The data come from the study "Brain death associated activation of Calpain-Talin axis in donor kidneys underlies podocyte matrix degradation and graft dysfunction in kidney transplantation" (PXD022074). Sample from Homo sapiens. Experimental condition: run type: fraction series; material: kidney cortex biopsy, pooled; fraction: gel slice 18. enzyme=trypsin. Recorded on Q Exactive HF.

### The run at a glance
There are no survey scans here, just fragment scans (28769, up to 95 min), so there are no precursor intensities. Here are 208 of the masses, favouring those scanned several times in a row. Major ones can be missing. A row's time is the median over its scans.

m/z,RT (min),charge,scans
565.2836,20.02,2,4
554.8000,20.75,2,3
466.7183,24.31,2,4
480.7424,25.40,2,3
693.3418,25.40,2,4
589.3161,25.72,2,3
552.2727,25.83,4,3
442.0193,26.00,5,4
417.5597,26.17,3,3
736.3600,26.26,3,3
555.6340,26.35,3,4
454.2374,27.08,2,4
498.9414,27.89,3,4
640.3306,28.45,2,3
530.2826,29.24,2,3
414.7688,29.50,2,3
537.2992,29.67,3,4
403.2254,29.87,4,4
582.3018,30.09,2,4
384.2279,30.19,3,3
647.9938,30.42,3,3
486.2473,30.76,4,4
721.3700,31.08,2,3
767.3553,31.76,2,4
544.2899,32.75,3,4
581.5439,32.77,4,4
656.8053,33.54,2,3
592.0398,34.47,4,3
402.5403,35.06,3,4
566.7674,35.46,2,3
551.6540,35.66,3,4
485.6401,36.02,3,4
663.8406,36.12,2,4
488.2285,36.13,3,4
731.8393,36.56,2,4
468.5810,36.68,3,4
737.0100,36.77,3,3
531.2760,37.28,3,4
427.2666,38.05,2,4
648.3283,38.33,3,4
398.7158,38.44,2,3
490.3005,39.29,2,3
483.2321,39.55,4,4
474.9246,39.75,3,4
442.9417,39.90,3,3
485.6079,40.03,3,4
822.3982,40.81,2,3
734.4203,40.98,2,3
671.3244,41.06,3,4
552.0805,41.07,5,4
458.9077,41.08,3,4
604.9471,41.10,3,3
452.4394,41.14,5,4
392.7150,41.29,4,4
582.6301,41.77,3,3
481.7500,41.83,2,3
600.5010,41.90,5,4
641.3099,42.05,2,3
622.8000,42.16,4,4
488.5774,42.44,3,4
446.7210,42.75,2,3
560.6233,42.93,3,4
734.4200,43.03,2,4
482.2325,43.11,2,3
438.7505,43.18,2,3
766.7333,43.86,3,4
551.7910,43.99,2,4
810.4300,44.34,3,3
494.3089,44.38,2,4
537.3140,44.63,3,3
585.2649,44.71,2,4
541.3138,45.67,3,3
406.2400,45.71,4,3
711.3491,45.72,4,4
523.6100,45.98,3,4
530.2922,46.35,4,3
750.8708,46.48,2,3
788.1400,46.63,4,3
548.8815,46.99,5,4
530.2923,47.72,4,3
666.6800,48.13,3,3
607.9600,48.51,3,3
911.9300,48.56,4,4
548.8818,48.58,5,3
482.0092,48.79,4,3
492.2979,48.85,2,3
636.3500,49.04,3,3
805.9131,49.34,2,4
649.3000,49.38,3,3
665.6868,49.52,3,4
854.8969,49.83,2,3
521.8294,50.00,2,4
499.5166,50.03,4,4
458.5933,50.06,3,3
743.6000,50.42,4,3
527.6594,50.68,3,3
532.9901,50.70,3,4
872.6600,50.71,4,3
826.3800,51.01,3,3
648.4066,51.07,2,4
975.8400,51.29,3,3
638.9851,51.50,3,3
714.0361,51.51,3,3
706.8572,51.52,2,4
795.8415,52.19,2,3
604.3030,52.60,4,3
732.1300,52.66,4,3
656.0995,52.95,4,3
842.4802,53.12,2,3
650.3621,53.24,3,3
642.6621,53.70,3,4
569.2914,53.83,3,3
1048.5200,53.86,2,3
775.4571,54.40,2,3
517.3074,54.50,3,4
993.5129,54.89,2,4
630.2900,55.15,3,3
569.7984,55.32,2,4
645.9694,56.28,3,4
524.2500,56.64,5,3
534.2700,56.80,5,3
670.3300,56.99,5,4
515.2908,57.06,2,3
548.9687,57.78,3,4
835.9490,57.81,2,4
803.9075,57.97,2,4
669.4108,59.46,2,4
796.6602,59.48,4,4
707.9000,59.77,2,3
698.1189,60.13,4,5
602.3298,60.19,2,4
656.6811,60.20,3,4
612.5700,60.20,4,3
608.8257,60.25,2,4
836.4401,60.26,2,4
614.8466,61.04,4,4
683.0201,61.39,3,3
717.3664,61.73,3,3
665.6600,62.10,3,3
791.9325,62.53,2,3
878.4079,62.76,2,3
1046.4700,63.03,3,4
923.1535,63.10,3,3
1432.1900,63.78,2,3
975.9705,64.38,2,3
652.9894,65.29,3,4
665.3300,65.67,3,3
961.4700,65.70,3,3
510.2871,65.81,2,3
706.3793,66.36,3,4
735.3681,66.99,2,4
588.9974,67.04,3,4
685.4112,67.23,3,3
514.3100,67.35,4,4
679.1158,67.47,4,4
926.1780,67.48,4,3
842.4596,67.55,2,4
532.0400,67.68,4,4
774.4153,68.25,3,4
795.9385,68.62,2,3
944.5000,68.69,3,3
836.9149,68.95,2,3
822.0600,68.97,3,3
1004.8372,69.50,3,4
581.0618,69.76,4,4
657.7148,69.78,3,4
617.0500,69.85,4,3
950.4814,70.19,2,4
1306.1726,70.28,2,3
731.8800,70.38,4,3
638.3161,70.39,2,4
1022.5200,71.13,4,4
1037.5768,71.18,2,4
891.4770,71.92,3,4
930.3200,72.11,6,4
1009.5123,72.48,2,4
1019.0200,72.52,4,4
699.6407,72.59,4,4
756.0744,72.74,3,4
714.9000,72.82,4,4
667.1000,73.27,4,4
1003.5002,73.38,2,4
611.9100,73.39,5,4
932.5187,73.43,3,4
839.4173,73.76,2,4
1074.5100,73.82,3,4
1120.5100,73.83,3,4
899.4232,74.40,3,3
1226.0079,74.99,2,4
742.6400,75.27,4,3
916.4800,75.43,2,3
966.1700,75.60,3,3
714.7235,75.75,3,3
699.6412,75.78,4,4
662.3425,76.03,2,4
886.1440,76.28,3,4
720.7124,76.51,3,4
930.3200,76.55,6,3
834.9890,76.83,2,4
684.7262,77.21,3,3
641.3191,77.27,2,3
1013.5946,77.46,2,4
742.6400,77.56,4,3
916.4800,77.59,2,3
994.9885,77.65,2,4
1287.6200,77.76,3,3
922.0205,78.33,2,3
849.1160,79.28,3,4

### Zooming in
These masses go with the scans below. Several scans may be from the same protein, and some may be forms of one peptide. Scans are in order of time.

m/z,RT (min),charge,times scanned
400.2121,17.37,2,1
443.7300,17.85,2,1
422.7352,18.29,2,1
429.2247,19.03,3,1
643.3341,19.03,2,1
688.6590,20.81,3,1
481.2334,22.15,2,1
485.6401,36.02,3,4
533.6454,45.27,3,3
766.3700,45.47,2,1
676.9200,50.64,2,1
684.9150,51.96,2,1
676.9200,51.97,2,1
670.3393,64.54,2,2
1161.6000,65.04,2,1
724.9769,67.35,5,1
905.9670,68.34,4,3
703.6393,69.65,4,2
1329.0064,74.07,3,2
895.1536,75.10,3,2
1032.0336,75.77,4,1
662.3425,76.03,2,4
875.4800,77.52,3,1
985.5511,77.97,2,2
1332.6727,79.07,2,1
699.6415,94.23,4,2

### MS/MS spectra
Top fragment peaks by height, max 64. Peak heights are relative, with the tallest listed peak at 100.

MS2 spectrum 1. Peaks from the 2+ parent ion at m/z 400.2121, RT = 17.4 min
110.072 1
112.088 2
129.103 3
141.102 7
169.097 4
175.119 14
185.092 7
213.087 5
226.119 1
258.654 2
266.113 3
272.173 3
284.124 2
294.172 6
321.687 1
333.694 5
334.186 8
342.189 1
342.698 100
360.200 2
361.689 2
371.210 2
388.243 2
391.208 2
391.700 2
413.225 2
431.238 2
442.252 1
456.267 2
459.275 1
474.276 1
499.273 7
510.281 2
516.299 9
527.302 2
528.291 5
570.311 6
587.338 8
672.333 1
Matched peaks:
175.119	y(1)
388.243	y(3)
459.275	y(4)
516.299	y(5)
258.654	y(5) 2+
587.338	y(6)
294.172	y(6) 2+
342.698	y(7) 2+
213.087	b(2)
284.124	b(3)
442.252	y(4)-NH3
499.273	y(5)-NH3
570.311	y(6)-NH3
334.186	y(7)-NH3 2+
266.113	b(3)-H2O
185.092	a(2)
391.208	precursor-H2O 2+
391.700	precursor-NH3 2+
141.102	int. PA-CO
169.097	int. PA
226.119	int. PAG
342.189	int. GAGR
510.281	int. PAGAGR
112.088	imm R-NH3
ID: DPAGAGRR, 99%

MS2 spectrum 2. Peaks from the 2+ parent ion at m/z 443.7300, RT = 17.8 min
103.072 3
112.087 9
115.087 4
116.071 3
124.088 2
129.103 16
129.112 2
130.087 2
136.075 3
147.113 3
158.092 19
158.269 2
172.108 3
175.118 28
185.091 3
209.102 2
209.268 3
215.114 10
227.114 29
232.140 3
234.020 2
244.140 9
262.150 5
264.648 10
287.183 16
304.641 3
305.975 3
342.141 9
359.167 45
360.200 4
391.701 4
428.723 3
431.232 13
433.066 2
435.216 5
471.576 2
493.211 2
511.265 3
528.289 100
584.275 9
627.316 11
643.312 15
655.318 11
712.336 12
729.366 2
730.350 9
Matched peaks:
175.118	y(1)
232.140	y(2)
360.200	y(4)
431.232	y(5)
528.289	y(6)
264.648	y(6) 2+
643.312	y(7)
244.140	b(2)
359.167	b(3)
584.275	b(6)
655.318	b(7)
712.336	b(8)
158.092	y(1)-NH3
215.114	y(2)-NH3
511.265	y(6)-NH3
391.701	y(8)-NH3 2+
227.114	b(2)-NH3
342.141	b(3)-NH3
627.316	a(7)
435.216	precursor-NH3 2+
112.087	imm R-NH3
129.112	imm R
ID: SRDPAGAGR, 99%

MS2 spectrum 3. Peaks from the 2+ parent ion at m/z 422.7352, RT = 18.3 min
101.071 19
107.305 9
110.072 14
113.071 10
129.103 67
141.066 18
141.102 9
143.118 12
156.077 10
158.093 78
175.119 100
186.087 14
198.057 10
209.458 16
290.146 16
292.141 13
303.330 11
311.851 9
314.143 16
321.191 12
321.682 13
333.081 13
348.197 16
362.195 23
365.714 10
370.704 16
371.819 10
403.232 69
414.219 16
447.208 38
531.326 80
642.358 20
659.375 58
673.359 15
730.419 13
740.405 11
Matched peaks:
175.119	y(1)
290.146	y(2)
403.232	y(3)
531.326	y(4)
730.419	y(6)
365.714	y(6) 2+
186.087	b(2)
314.143	b(3)
642.358	y(5)-NH3
321.191	y(5)-H2O 2+
321.682	y(5)-NH3 2+
158.093	a(2)
414.219	precursor-NH3 2+
101.071	imm Q
ID: NAQKIDR, 99%

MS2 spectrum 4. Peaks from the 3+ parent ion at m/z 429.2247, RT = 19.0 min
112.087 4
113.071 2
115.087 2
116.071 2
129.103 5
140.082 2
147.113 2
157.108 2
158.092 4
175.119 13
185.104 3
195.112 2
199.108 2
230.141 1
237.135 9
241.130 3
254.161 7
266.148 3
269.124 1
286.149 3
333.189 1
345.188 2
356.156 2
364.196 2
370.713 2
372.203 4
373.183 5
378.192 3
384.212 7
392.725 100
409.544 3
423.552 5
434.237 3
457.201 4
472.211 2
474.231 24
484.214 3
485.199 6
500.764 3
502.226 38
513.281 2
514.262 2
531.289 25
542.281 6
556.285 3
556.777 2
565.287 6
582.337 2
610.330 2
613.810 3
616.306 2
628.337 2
Matched peaks:
175.119	y(1)
333.189	y(3)
434.237	y(4)
531.289	y(5)
266.148	y(5) 2+
392.725	y(7) 2+
500.764	y(9) 2+
565.287	y(10) 2+
286.149	b(2)
373.183	b(3)
502.226	b(4)
378.192	b(6) 2+
157.108	y(1)-H2O
158.092	y(1)-NH3
513.281	y(5)-H2O
514.262	y(5)-NH3
384.212	y(7)-NH3 2+
556.777	y(10)-NH3 2+
269.124	b(2)-NH3
356.156	b(3)-NH3
484.214	b(4)-H2O
485.199	b(4)-NH3
345.188	a(3)
474.231	a(4)
423.552	precursor-NH3 3+
199.108	int. PT
254.161	int. PR
610.330	int. PRPTSA
112.087	imm R-NH3
ID: RESEPRPTSAR, 99%

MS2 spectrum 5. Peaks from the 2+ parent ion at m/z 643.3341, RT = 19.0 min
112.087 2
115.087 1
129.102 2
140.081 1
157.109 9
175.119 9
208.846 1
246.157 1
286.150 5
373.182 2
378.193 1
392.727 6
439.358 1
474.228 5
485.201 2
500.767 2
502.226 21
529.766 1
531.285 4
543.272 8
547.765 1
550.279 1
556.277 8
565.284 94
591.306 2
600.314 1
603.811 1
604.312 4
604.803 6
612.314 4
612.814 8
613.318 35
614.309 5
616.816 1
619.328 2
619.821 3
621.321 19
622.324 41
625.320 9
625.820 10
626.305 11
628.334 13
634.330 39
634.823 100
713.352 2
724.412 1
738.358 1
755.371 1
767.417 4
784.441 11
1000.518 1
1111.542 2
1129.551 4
Same neutral mass as scan 4, in a different charge state and at about the same time. The peaks in common include that scan's b(3), b(4), b(6) 2+, y(1), y(5), y(7) 2+, y(9) 2+ and y(10) 2+.
Matched peaks:
175.119	y(1)
246.157	y(2)
531.285	y(5)
784.441	y(7)
392.727	y(7) 2+
1000.518	y(9)
500.767	y(9) 2+
1129.551	y(10)
565.284	y(10) 2+
286.150	b(2)
373.182	b(3)
502.226	b(4)
755.371	b(6)
378.193	b(6) 2+
1111.542	b(10)
556.277	b(10) 2+
157.109	y(1)-H2O
767.417	y(7)-NH3
485.201	b(4)-NH3
738.358	b(6)-NH3
547.765	b(10)-NH3 2+
474.228	a(4)
634.330	precursor-H2O 2+
634.823	precursor-NH3 2+
112.087	imm R-NH3
ID: RESEPRPTSAR, 99%

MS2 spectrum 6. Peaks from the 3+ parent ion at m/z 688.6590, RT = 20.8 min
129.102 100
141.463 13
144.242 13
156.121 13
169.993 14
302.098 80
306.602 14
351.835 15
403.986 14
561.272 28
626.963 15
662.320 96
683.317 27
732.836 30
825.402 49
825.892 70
Matched peaks:
561.272	y(6)
662.320	y(7)
732.836	y(15) 2+
825.402	y(17) 2+
302.098	b(3)
ID: ADDLGKGGNEESTKTGNAGSR, 90%

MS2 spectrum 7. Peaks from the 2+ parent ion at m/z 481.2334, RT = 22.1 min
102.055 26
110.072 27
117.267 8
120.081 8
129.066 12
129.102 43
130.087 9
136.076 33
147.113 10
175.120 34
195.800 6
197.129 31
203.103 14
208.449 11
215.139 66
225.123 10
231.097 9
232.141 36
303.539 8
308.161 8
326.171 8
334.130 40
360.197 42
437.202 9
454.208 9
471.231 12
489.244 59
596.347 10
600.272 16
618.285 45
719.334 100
Matched peaks:
175.120	y(1)
232.141	y(2)
360.197	y(3)
489.244	y(4)
618.285	y(5)
719.334	y(6)
471.231	y(4)-H2O
600.272	y(5)-H2O
225.123	b(2)-H2O
326.171	b(3)-H2O
102.055	a(1)
215.139	a(2)
203.103	int. TE-CO
231.097	int. TE
ID: ELTEEQGR, 99%

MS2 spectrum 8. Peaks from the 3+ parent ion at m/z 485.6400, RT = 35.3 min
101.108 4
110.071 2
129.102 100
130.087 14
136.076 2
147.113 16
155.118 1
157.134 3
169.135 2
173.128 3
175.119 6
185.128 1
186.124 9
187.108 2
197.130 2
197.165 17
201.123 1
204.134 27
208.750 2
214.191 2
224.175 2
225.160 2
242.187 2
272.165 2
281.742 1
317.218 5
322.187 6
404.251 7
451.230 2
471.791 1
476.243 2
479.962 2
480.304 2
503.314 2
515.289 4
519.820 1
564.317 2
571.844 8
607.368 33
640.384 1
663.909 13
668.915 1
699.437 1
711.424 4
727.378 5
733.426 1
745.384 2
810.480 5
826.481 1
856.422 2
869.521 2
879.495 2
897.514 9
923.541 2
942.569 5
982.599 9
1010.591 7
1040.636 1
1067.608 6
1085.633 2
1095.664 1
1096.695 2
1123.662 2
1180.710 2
Matched peaks:
147.113	y(1)
204.134	y(2)
317.218	y(3)
404.251	y(4)
503.314	y(5)
699.437	y(7)
942.569	y(9)
471.791	y(9) 2+
571.844	y(11) 2+
607.368	y(12) 2+
663.909	y(13) 2+
242.187	b(2)
129.102	y(1)-H2O
130.087	y(1)-NH3
186.124	y(2)-H2O
187.108	y(2)-NH3
519.820	y(10)-NH3 2+
224.175	b(2)-H2O
225.160	b(2)-NH3
101.108	a(1)
214.191	a(2)
479.962	precursor-NH3 3+
ID: KIASLSRPVVSLGK, 99%

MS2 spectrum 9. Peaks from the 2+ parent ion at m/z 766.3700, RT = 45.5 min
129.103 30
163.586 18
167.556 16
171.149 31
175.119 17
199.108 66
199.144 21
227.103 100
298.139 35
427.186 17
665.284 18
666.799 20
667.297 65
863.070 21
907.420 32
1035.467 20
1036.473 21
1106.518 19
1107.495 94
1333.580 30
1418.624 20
Matched peaks:
175.119	y(1)
665.284	y(5)
907.420	y(7)
1036.473	y(8)
1107.495	y(9)
1333.580	y(11)
667.297	y(11) 2+
199.144	b(2)
171.149	a(2)
199.108	int. PE-CO
227.103	int. PE
298.139	int. PEA
ID: VVPEAELQ(+0.98)EETMR, 95%

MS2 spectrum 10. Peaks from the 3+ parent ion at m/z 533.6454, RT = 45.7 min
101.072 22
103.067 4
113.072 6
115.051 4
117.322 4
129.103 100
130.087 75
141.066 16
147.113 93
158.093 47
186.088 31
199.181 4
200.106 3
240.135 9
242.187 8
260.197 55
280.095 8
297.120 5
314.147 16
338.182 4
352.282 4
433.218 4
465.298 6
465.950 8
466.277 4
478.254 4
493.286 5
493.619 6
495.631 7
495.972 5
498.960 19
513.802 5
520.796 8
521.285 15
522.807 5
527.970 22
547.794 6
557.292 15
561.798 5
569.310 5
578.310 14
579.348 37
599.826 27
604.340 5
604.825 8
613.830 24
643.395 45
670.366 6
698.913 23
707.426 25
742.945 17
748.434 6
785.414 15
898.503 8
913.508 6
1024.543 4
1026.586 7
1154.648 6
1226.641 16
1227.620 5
Relative to scan 3, the neutral mass is about 754.46 Da heavier. Shared peaks include that scan's b(2) and b(3). Moved by the same mass, divided by the ion's charge: scan 3's y(6) 2+ to 742.945 (y(13) 2+ here).
Matched peaks:
147.113	y(1)
260.197	y(2)
465.298	y(8) 2+
522.807	y(9) 2+
579.348	y(10) 2+
643.395	y(11) 2+
707.426	y(12) 2+
742.945	y(13) 2+
495.631	y(13) 3+
186.088	b(2)
314.147	b(3)
478.254	b(8) 2+
578.310	b(10) 2+
1226.641	b(11)
613.830	b(11) 2+
670.366	b(12) 2+
129.103	y(1)-H2O
130.087	y(1)-NH3
242.187	y(2)-H2O
1026.586	y(9)-H2O
513.802	y(9)-H2O 2+
698.913	y(12)-NH3 2+
297.120	b(3)-NH3
569.310	b(10)-H2O 2+
604.825	b(11)-H2O 2+
158.093	a(2)
527.970	precursor-NH3 3+
101.072	imm Q
ID: NAQKIDREISAILK, 99%

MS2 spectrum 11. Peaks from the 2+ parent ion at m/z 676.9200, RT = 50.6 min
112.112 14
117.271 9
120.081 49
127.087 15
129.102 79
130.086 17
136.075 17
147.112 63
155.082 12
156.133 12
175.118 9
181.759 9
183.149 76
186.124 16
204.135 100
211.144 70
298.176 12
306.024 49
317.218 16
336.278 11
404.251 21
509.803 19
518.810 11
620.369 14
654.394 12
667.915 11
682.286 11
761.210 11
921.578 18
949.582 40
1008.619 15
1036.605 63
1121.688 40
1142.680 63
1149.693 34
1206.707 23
Matched peaks:
147.112	y(1)
204.135	y(2)
317.218	y(3)
404.251	y(4)
1142.680	y(11)
211.144	b(2)
298.176	b(3)
654.394	b(6)
949.582	b(9)
1036.605	b(10)
518.810	b(10) 2+
1149.693	b(11)
1206.707	b(12)
129.102	y(1)-H2O
130.086	y(1)-NH3
186.124	y(2)-H2O
509.803	b(10)-H2O 2+
112.112	a(1)
183.149	a(2)
1008.619	a(10)
667.915	precursor-H2O 2+
ID: (+26.02)-IASLSRPVVSLGK, 30%

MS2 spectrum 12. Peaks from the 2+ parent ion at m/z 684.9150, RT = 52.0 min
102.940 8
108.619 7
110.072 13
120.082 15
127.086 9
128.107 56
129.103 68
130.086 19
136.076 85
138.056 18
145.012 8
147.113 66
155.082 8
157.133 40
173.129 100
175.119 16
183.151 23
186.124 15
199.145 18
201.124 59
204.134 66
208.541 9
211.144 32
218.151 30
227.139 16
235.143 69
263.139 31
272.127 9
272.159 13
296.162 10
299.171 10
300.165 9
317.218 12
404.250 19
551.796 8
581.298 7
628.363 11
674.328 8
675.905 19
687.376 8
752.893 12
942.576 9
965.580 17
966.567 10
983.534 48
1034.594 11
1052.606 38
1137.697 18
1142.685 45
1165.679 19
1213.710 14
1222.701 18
Relative to scan 8, the neutral mass is about 86.08 Da lighter. The peaks in common include that scan's y(1), y(2), y(3), y(4) and y(9).
Matched peaks:
147.113	y(1)
204.134	y(2)
317.218	y(3)
404.250	y(4)
942.576	y(9)
1142.685	y(11)
1213.710	y(12)
227.139	b(2)
965.580	b(9)
1052.606	b(10)
1165.679	b(11)
1222.701	b(12)
129.103	y(1)-H2O
130.086	y(1)-NH3
186.124	y(2)-H2O
296.162	b(3)-H2O
1034.594	b(10)-H2O
128.107	a(1)
199.145	a(2)
1137.697	a(11)
675.905	precursor-H2O 2+
272.159	int. ASL
ID: (+42.01)-IASLSRPVVSLGK, 65%

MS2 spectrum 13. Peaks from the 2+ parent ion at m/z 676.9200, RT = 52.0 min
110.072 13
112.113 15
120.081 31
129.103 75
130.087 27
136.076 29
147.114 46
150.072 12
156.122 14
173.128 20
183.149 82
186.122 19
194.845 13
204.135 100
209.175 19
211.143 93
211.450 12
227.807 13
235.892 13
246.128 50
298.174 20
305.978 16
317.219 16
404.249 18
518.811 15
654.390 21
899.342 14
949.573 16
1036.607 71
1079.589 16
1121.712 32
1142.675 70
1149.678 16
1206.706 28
Against scan 8, the neutral mass is about 102.07 Da lighter. The peaks in common include that scan's y(1), y(2), y(3) and y(4).
Matched peaks:
147.114	y(1)
204.135	y(2)
317.219	y(3)
404.249	y(4)
1142.675	y(11)
211.143	b(2)
298.174	b(3)
654.390	b(6)
949.573	b(9)
1036.607	b(10)
518.811	b(10) 2+
1149.678	b(11)
1206.706	b(12)
129.103	y(1)-H2O
130.087	y(1)-NH3
186.122	y(2)-H2O
112.113	a(1)
183.149	a(2)
ID: (+26.02)-IASLSRPVVSLGK, 80%

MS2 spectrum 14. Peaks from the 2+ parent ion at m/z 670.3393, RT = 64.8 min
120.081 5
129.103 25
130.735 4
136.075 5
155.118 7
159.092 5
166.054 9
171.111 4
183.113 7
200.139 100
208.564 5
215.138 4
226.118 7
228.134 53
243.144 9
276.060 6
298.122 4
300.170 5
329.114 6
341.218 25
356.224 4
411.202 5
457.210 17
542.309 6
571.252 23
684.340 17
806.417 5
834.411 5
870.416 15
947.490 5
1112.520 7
Matched peaks:
166.054	y(1)
329.114	y(2)
457.210	y(3)
571.252	y(4)
684.340	y(5)
870.416	y(6)
228.134	b(2)
341.218	b(3)
806.417	y(6)-CH4SO
200.139	a(2)
243.144	int. NK
300.170	int. WL
542.309	int. WLNK
136.075	imm Y
159.092	imm W
ID: NLIEWLNKYM(+15.99), 99%

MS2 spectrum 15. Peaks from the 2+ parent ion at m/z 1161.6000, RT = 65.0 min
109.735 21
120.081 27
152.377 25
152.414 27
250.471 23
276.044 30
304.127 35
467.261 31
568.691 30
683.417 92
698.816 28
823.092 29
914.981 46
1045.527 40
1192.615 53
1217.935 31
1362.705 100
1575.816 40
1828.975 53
Matched peaks:
683.417	y(7)
1045.527	y(10)
1192.615	y(11)
1362.705	y(13)
1575.816	y(15)
1828.975	y(18)
914.981	y(18) 2+
304.127	b(3)-H2O
120.081	imm F
ID: SSFATPGVNVGLFC(+71.04)STPGVALAR, 40%

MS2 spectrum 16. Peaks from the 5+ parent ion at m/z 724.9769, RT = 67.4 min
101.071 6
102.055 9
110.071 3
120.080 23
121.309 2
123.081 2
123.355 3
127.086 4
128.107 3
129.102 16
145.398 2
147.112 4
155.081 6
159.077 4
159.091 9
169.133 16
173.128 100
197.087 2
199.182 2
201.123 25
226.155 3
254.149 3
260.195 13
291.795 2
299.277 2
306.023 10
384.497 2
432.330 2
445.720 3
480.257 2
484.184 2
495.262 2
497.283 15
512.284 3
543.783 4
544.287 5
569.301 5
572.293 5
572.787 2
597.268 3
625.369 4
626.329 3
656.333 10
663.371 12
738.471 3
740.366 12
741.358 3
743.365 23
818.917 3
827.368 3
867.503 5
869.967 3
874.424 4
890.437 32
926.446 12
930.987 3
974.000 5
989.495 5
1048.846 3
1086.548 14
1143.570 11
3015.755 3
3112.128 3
Matched peaks:
147.112	y(1)
260.195	y(2)
512.284	y(4)
569.301	y(5)
656.333	y(6)
743.365	y(7)
890.437	y(8)
445.720	y(8) 2+
989.495	y(9)
495.262	y(9) 2+
1086.548	y(10)
543.783	y(10) 2+
1143.570	y(11)
572.293	y(11) 2+
201.123	b(2)
926.446	b(17) 2+
129.102	y(1)-H2O
974.000	b(18)-H2O 2+
173.128	a(2)
127.086	int. GP-CO
155.081	int. GP
159.077	int. SA
254.149	int. GPV
101.071	imm Q
102.055	imm E
110.071	imm H
120.080	imm F
544.287	y(10) 2+ 13C
ID: SLQSDILHDADSNDLKVIIISAEGPVFSSGHDLK, 90%

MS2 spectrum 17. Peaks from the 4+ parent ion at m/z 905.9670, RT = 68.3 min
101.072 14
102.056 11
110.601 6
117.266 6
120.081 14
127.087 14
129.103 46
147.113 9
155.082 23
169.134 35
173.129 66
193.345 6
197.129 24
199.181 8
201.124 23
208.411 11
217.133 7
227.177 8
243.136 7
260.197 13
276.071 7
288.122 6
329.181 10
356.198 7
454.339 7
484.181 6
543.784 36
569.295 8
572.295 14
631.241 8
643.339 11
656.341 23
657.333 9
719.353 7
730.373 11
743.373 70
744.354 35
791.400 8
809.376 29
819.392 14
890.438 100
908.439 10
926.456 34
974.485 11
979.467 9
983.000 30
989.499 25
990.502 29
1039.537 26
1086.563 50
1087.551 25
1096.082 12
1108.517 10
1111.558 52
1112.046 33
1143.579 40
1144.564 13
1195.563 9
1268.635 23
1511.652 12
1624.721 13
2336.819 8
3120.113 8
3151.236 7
Same neutral mass as scan 16, in a different charge state. Shared peaks include that scan's y(6), y(7), y(8), y(9), y(10), y(10) 2+, y(11) and y(11) 2+.
Matched peaks:
147.113	y(1)
260.197	y(2)
569.295	y(5)
656.341	y(6)
743.373	y(7)
890.438	y(8)
989.499	y(9)
1086.563	y(10)
543.784	y(10) 2+
1143.579	y(11)
572.295	y(11) 2+
201.124	b(2)
329.181	b(3)
1195.563	b(11)
1511.652	b(14)
1624.721	b(15)
926.456	b(17) 2+
983.000	b(18) 2+
1039.537	b(19) 2+
1096.082	b(20) 2+
129.103	y(1)-H2O
974.485	b(18)-NH3 2+
173.129	a(2)
127.087	int. GP-CO
155.082	int. GP
169.134	int. PV-CO
197.129	int. PV
199.181	int. IL-CO
227.177	int. IL
454.339	int. LKVI
101.072	imm Q
102.056	imm E
120.081	imm F
990.502	y(9) 13C
ID: SLQSDILHDADSNDLKVIIISAEGPVFSSGHDLK, 99%

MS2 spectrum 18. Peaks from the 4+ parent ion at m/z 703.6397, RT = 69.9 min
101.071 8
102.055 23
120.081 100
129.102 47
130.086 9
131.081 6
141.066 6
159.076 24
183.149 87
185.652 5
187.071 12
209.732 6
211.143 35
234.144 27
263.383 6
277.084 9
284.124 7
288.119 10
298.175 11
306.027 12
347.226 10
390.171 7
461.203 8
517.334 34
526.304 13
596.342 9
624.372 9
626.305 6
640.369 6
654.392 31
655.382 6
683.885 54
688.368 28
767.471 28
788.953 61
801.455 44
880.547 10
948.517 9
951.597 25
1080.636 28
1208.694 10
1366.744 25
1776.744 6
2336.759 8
Matched peaks:
234.144	y(2)
347.226	y(3)
517.334	y(5)
654.392	y(6)
767.471	y(7)
880.547	y(8)
951.597	y(9)
1080.636	y(10)
1208.694	y(11)
640.369	y(12) 2+
1366.744	y(13)
683.885	y(13) 2+
788.953	y(15) 2+
526.304	y(15) 3+
688.368	b(6)
801.455	b(7)
948.517	b(8)
129.102	y(1)-H2O
130.086	y(1)-NH3
596.342	y(11)-NH3 2+
211.143	b(2)-NH3
624.372	b(6)-CH4SO
131.081	int. TG-CO
141.066	int. TG-H2O
159.076	int. TG
187.071	int. GE
277.084	int. EM(+15.99)
284.124	int. GEP
288.119	int. TGE
298.175	int. PIS
461.203	int. ALEM(+15.99)
101.071	imm Q
102.055	imm E
120.081	imm F
ID: KVALEM(+15.99)LFTGEPISAQEALLHGLLSK, 99%

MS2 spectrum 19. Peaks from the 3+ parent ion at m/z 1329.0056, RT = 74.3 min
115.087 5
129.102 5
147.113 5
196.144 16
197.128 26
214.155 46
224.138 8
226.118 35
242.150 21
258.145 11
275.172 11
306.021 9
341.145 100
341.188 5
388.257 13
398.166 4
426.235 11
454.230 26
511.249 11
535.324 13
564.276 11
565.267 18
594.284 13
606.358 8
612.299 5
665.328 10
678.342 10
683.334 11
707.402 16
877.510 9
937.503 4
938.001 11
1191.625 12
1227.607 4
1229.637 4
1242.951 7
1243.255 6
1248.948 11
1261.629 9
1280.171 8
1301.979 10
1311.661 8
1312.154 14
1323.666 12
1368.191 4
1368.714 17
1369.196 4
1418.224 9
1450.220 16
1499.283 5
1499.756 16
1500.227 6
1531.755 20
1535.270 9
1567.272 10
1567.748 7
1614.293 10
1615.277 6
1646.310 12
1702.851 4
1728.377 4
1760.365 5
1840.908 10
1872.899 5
Matched peaks:
147.113	y(1)
275.172	y(2)
388.257	y(3)
535.324	y(4)
606.358	y(5)
707.402	y(6)
877.510	y(8)
1191.625	y(11)
937.503	y(17) 2+
1311.661	y(24) 2+
1368.191	y(25) 2+
242.150	b(2)
129.102	y(1)-H2O
258.145	y(2)-NH3
224.138	b(2)-H2O
564.276	b(5)-H2O
565.267	b(5)-NH3
678.342	b(6)-NH3
214.155	a(2)
341.145	int. PQD
454.230	int. LPQD
511.249	int. PQDLG
612.299	int. PQDLGT
1312.154	y(24) 2+ 13C
ID: QLPQDLGTAYYLTSQAM(+15.99)VDNLALRDGQEGITAFLQK, 90%

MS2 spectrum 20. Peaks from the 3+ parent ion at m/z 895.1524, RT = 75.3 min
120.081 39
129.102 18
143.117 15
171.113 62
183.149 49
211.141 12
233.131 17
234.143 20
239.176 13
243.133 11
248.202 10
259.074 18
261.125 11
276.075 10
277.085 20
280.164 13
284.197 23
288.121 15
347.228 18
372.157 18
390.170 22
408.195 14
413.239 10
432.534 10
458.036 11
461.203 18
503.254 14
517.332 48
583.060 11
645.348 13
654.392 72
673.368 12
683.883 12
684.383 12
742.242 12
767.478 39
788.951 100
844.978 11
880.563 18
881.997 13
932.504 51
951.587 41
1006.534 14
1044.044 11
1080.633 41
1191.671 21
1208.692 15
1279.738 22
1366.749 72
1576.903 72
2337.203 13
Against scan 18, the neutral mass is about 128.09 Da lighter. The peaks in common include scan 18's y(7), y(8), y(9), y(10), y(11), y(13), y(13) 2+ and y(15) 2+. Moved by the same mass: scan 18's b(7) to 673.368 (b(6) here).
Matched peaks:
234.143	y(2)
347.228	y(3)
517.332	y(5)
654.392	y(6)
767.478	y(7)
880.563	y(8)
951.587	y(9)
1080.633	y(10)
1208.692	y(11)
1279.738	y(12)
1366.749	y(13)
683.883	y(13) 2+
1576.903	y(15)
788.951	y(15) 2+
881.997	y(17) 2+
932.504	y(18) 2+
171.113	b(2)
284.197	b(3)
413.239	b(4)
673.368	b(6)
2337.203	b(22)
129.102	y(1)-H2O
1191.671	y(11)-NH3
844.978	y(16)-NH3 2+
143.117	a(2)
233.131	int. M(+15.99)L-CO
243.133	int. LE
259.074	int. EM(+15.99)-H2O
261.125	int. M(+15.99)L
277.085	int. EM(+15.99)
288.121	int. TGE
372.157	int. LEM(+15.99)-H2O
390.170	int. LEM(+15.99)
408.195	int. M(+15.99)LF
461.203	int. ALEM(+15.99)
503.254	int. LEM(+15.99)L
120.081	imm F
684.383	y(13) 2+ 13C
ID: VALEM(+15.99)LFTGEPISAQEALLHGLLSK, 99%

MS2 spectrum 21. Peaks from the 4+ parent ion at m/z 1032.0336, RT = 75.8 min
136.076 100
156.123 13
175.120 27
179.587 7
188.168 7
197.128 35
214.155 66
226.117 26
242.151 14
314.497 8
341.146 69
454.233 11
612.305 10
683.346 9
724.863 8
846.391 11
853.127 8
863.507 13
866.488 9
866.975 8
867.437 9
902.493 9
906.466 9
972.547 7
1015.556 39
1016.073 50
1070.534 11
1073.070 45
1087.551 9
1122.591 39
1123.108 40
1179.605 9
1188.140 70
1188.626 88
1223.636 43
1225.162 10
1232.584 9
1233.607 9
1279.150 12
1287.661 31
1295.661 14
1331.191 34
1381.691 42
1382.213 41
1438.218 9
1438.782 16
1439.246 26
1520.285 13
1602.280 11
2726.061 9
Matched peaks:
175.120	y(1)
863.507	y(7)
866.488	y(15) 2+
1015.556	y(18) 2+
1073.070	y(19) 2+
1122.591	y(20) 2+
1188.140	y(21) 2+
1223.636	y(22) 2+
1287.661	y(23) 2+
1331.191	y(24) 2+
1381.691	y(25) 2+
242.151	b(2)
1087.551	b(10)
1179.605	y(21)-NH3 2+
1279.150	y(23)-NH3 2+
906.466	b(9)-H2O
1070.534	b(10)-NH3
1232.584	b(11)-H2O
214.155	a(2)
226.117	int. PQ
341.146	int. PQD
136.076	imm Y
ID: QLPQDLGTAYYLTSQAMVDNLALRDGQEGITAFLQKR, 90%

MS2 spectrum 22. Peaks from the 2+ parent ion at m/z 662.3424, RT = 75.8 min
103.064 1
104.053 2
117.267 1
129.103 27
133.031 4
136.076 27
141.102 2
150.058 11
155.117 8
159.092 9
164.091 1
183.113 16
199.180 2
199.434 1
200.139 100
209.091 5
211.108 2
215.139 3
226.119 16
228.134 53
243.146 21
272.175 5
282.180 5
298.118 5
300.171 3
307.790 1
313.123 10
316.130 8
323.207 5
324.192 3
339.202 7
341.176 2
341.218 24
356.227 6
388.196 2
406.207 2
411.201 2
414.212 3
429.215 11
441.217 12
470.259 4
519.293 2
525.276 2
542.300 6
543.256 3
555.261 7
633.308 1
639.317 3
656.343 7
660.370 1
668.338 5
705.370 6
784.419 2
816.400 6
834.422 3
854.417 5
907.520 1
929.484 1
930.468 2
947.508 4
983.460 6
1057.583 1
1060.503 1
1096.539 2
Compared with scan 14, this peptide measures about 15.99 Da lighter. Shared peaks include scan 14's b(2) and b(3). Shifted by that mass: that scan's y(1) to 150.058, y(2) to 313.123, y(3) to 441.217, y(4) to 555.261, y(5) to 668.338.
Matched peaks:
150.058	y(1)
313.123	y(2)
441.217	y(3)
555.261	y(4)
668.338	y(5)
854.417	y(6)
983.460	y(7)
1096.539	y(8)
228.134	b(2)
341.218	b(3)
470.259	b(4)
656.343	b(5)
211.108	b(2)-NH3
323.207	b(3)-H2O
324.192	b(3)-NH3
639.317	b(5)-NH3
200.139	a(2)
243.146	int. NK
272.175	int. WL-CO
298.118	int. EW-H2O
300.171	int. WL
316.130	int. EW
356.227	int. LNK
406.207	int. NKY
411.201	int. IEW-H2O
414.212	int. WLN
429.215	int. IEW
519.293	int. LNKY
542.300	int. LIEW
543.256	int. EWLN
104.053	imm M
136.076	imm Y
159.092	imm W
ID: NLIEWLNKYM, 99%

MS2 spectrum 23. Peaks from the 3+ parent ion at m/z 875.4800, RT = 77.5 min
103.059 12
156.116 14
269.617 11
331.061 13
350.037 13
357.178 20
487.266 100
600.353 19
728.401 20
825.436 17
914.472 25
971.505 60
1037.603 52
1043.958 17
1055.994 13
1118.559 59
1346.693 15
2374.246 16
Matched peaks:
487.266	y(4)
600.353	y(5)
728.401	y(6)
914.472	y(7)
971.505	y(8)
1118.559	y(9)
1346.693	y(11)
825.436	b(9)
1037.603	b(11)
357.178	int. IQD
ID: SPVDAGKAVIVIQDIFGWQLPNTR, 90%

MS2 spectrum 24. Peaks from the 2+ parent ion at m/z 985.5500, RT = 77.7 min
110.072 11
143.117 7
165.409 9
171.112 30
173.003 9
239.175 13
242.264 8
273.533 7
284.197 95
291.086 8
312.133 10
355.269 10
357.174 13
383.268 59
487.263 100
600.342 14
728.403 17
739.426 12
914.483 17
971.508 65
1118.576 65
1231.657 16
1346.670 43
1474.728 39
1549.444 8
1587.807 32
Against scan 23, the neutral mass is about 654.33 Da lighter. Recurring here: that scan's y(4), y(5), y(6), y(7), y(8), y(9) and y(11). Shifted by that mass: scan 23's b(11) to 383.268 (b(4) here).
Matched peaks:
487.263	y(4)
600.342	y(5)
728.403	y(6)
914.483	y(7)
971.508	y(8)
1118.576	y(9)
1231.657	y(10)
1346.670	y(11)
1474.728	y(12)
1587.807	y(13)
171.112	b(2)
284.197	b(3)
383.268	b(4)
739.426	b(7)
143.117	a(2)
355.269	a(4)
357.174	int. IQD
ID: AVIVIQDIFGWQLPNTR, 99%

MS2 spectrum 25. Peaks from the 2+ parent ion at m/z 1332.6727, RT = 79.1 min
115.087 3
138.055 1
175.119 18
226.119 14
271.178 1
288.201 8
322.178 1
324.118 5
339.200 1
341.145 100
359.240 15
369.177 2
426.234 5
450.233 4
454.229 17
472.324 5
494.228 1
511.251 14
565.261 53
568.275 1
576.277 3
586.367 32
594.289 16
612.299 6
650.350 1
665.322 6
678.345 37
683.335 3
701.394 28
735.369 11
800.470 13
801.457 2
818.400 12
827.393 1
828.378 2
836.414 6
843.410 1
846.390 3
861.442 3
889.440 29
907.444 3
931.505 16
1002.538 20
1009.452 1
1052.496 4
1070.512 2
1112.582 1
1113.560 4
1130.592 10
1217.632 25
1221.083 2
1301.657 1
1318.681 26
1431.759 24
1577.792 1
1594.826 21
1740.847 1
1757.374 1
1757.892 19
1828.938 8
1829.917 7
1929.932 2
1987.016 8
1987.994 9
Matched peaks:
175.119	y(1)
288.201	y(2)
359.240	y(3)
472.324	y(4)
586.367	y(5)
701.394	y(6)
800.470	y(7)
931.505	y(8)
1002.538	y(9)
1130.592	y(10)
1217.632	y(11)
1318.681	y(12)
1431.759	y(13)
1594.826	y(14)
1757.892	y(15)
1828.938	y(16)
1987.016	y(18)
322.178	b(3)
450.233	b(4)
565.261	b(5)
678.345	b(6)
735.369	b(7)
836.414	b(8)
907.444	b(9)
1070.512	b(10)
271.178	y(2)-NH3
1112.582	y(10)-H2O
1113.560	y(10)-NH3
1301.657	y(12)-NH3
1577.792	y(14)-NH3
1740.847	y(15)-NH3
818.400	b(8)-H2O
889.440	b(9)-H2O
1052.496	b(10)-H2O
650.350	a(6)
226.119	int. PQ
339.200	int. LPQ
341.145	int. PQD
454.229	int. LPQD
511.251	int. AYYL
612.299	int. PQDLGT
ID: (-17.03)-QLPQDLGTAYYLTSQAMVDNLALR, 99%

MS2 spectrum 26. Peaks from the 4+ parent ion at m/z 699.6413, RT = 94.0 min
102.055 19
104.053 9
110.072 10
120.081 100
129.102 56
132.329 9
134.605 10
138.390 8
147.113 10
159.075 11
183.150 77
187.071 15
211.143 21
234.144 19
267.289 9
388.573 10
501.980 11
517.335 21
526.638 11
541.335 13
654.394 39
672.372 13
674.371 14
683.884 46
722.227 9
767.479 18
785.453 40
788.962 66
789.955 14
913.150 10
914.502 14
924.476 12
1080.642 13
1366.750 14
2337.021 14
Against scan 18, this peptide measures about 15.99 Da lighter. Shared peaks include that scan's y(2), y(5), y(6), y(7), y(10), y(13), y(13) 2+ and y(15) 2+. Moved by the same mass: scan 18's b(6) to 672.372, b(7) to 785.453.
Matched peaks:
147.113	y(1)
234.144	y(2)
517.335	y(5)
654.394	y(6)
767.479	y(7)
1080.642	y(10)
1366.750	y(13)
683.884	y(13) 2+
788.962	y(15) 2+
541.335	b(5)
672.372	b(6)
785.453	b(7)
129.102	y(1)-H2O
211.143	b(2)-NH3
914.502	b(8)-H2O
159.075	int. TG
187.071	int. GE
102.055	imm E
104.053	imm M
110.072	imm H
120.081	imm F
ID: KVALEMLFTGEPISAQEALLHGLLSK, 90%

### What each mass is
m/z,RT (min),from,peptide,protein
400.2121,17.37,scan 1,DPAGAGRR,ECHDC3
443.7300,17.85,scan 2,SRDPAGAGR,ECHDC3
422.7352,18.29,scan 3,NAQKIDR,CMBL
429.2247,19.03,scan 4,RESEPRPTSAR,ECHDC3
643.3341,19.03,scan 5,RESEPRPTSAR,ECHDC3
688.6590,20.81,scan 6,ADDLGKGGNEESTKTGNAGSR,SOD1
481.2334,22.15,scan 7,ELTEEQGR,ECHDC3
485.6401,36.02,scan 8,KIASLSRPVVSLGK,ECHDC3
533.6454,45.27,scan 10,NAQKIDREISAILK,CMBL
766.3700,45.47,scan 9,VVPEAELQ(+0.98)EETMR,ECHDC3
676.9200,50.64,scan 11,(+26.02)-IASLSRPVVSLGK (only a guess),"ECHDC3, if the peptide is right"
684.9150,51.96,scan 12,(+42.01)-IASLSRPVVSLGK (uncertain),"ECHDC3, if the peptide is right"
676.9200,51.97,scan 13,(+26.02)-IASLSRPVVSLGK (uncertain),"ECHDC3, if the peptide is right"
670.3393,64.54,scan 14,NLIEWLNKYM(+15.99),CMBL
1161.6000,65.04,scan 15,SSFATPGVNVGLFC(+71.04)STPGVALAR (only a guess),"ECHDC3, if the peptide is right"
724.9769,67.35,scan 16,SLQSDILHDADSNDLKVIIISAEGPVFSSGHDLK,ECHDC3
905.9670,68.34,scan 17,SLQSDILHDADSNDLKVIIISAEGPVFSSGHDLK,ECHDC3
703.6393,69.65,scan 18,KVALEM(+15.99)LFTGEPISAQEALLHGLLSK,ECHDC3
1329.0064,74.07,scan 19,QLPQDLGTAYYLTSQAM(+15.99)VDNLALRDGQEGITAFLQK,ECHDC3
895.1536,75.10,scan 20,VALEM(+15.99)LFTGEPISAQEALLHGLLSK,ECHDC3
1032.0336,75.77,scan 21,QLPQDLGTAYYLTSQAMVDNLALRDGQEGITAFLQKR,ECHDC3
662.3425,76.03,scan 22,NLIEWLNKYM,CMBL
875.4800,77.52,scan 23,SPVDAGKAVIVIQDIFGWQLPNTR,CMBL
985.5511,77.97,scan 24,AVIVIQDIFGWQLPNTR,CMBL
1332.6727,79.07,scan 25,(-17.03)-QLPQDLGTAYYLTSQAMVDNLALR,ECHDC3
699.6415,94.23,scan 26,KVALEMLFTGEPISAQEALLHGLLSK,ECHDC3

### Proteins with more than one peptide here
- Scans 1, 2, 4, 5, 7, 8, 9, 16, 17, 18, 19, 20, 21, 25 and 26: 12 peptides of Enoyl-CoA hydratase domain-containing protein 3, mitochondrial (ECHDC3, Q96DC8). These scans cover residues 32-51, 77-118, 197-235, 239-252 and 258-294 of its 303 residues. Scans 11, 12, 13 and 15 may belong here too.
- Scans 3, 10, 14, 22, 23 and 24: 5 peptides of Carboxymethylenebutenolidase homolog (CMBL, Q96DG6). These scans cover residues 37-60, 102-115 and 236-245 of its 245 residues.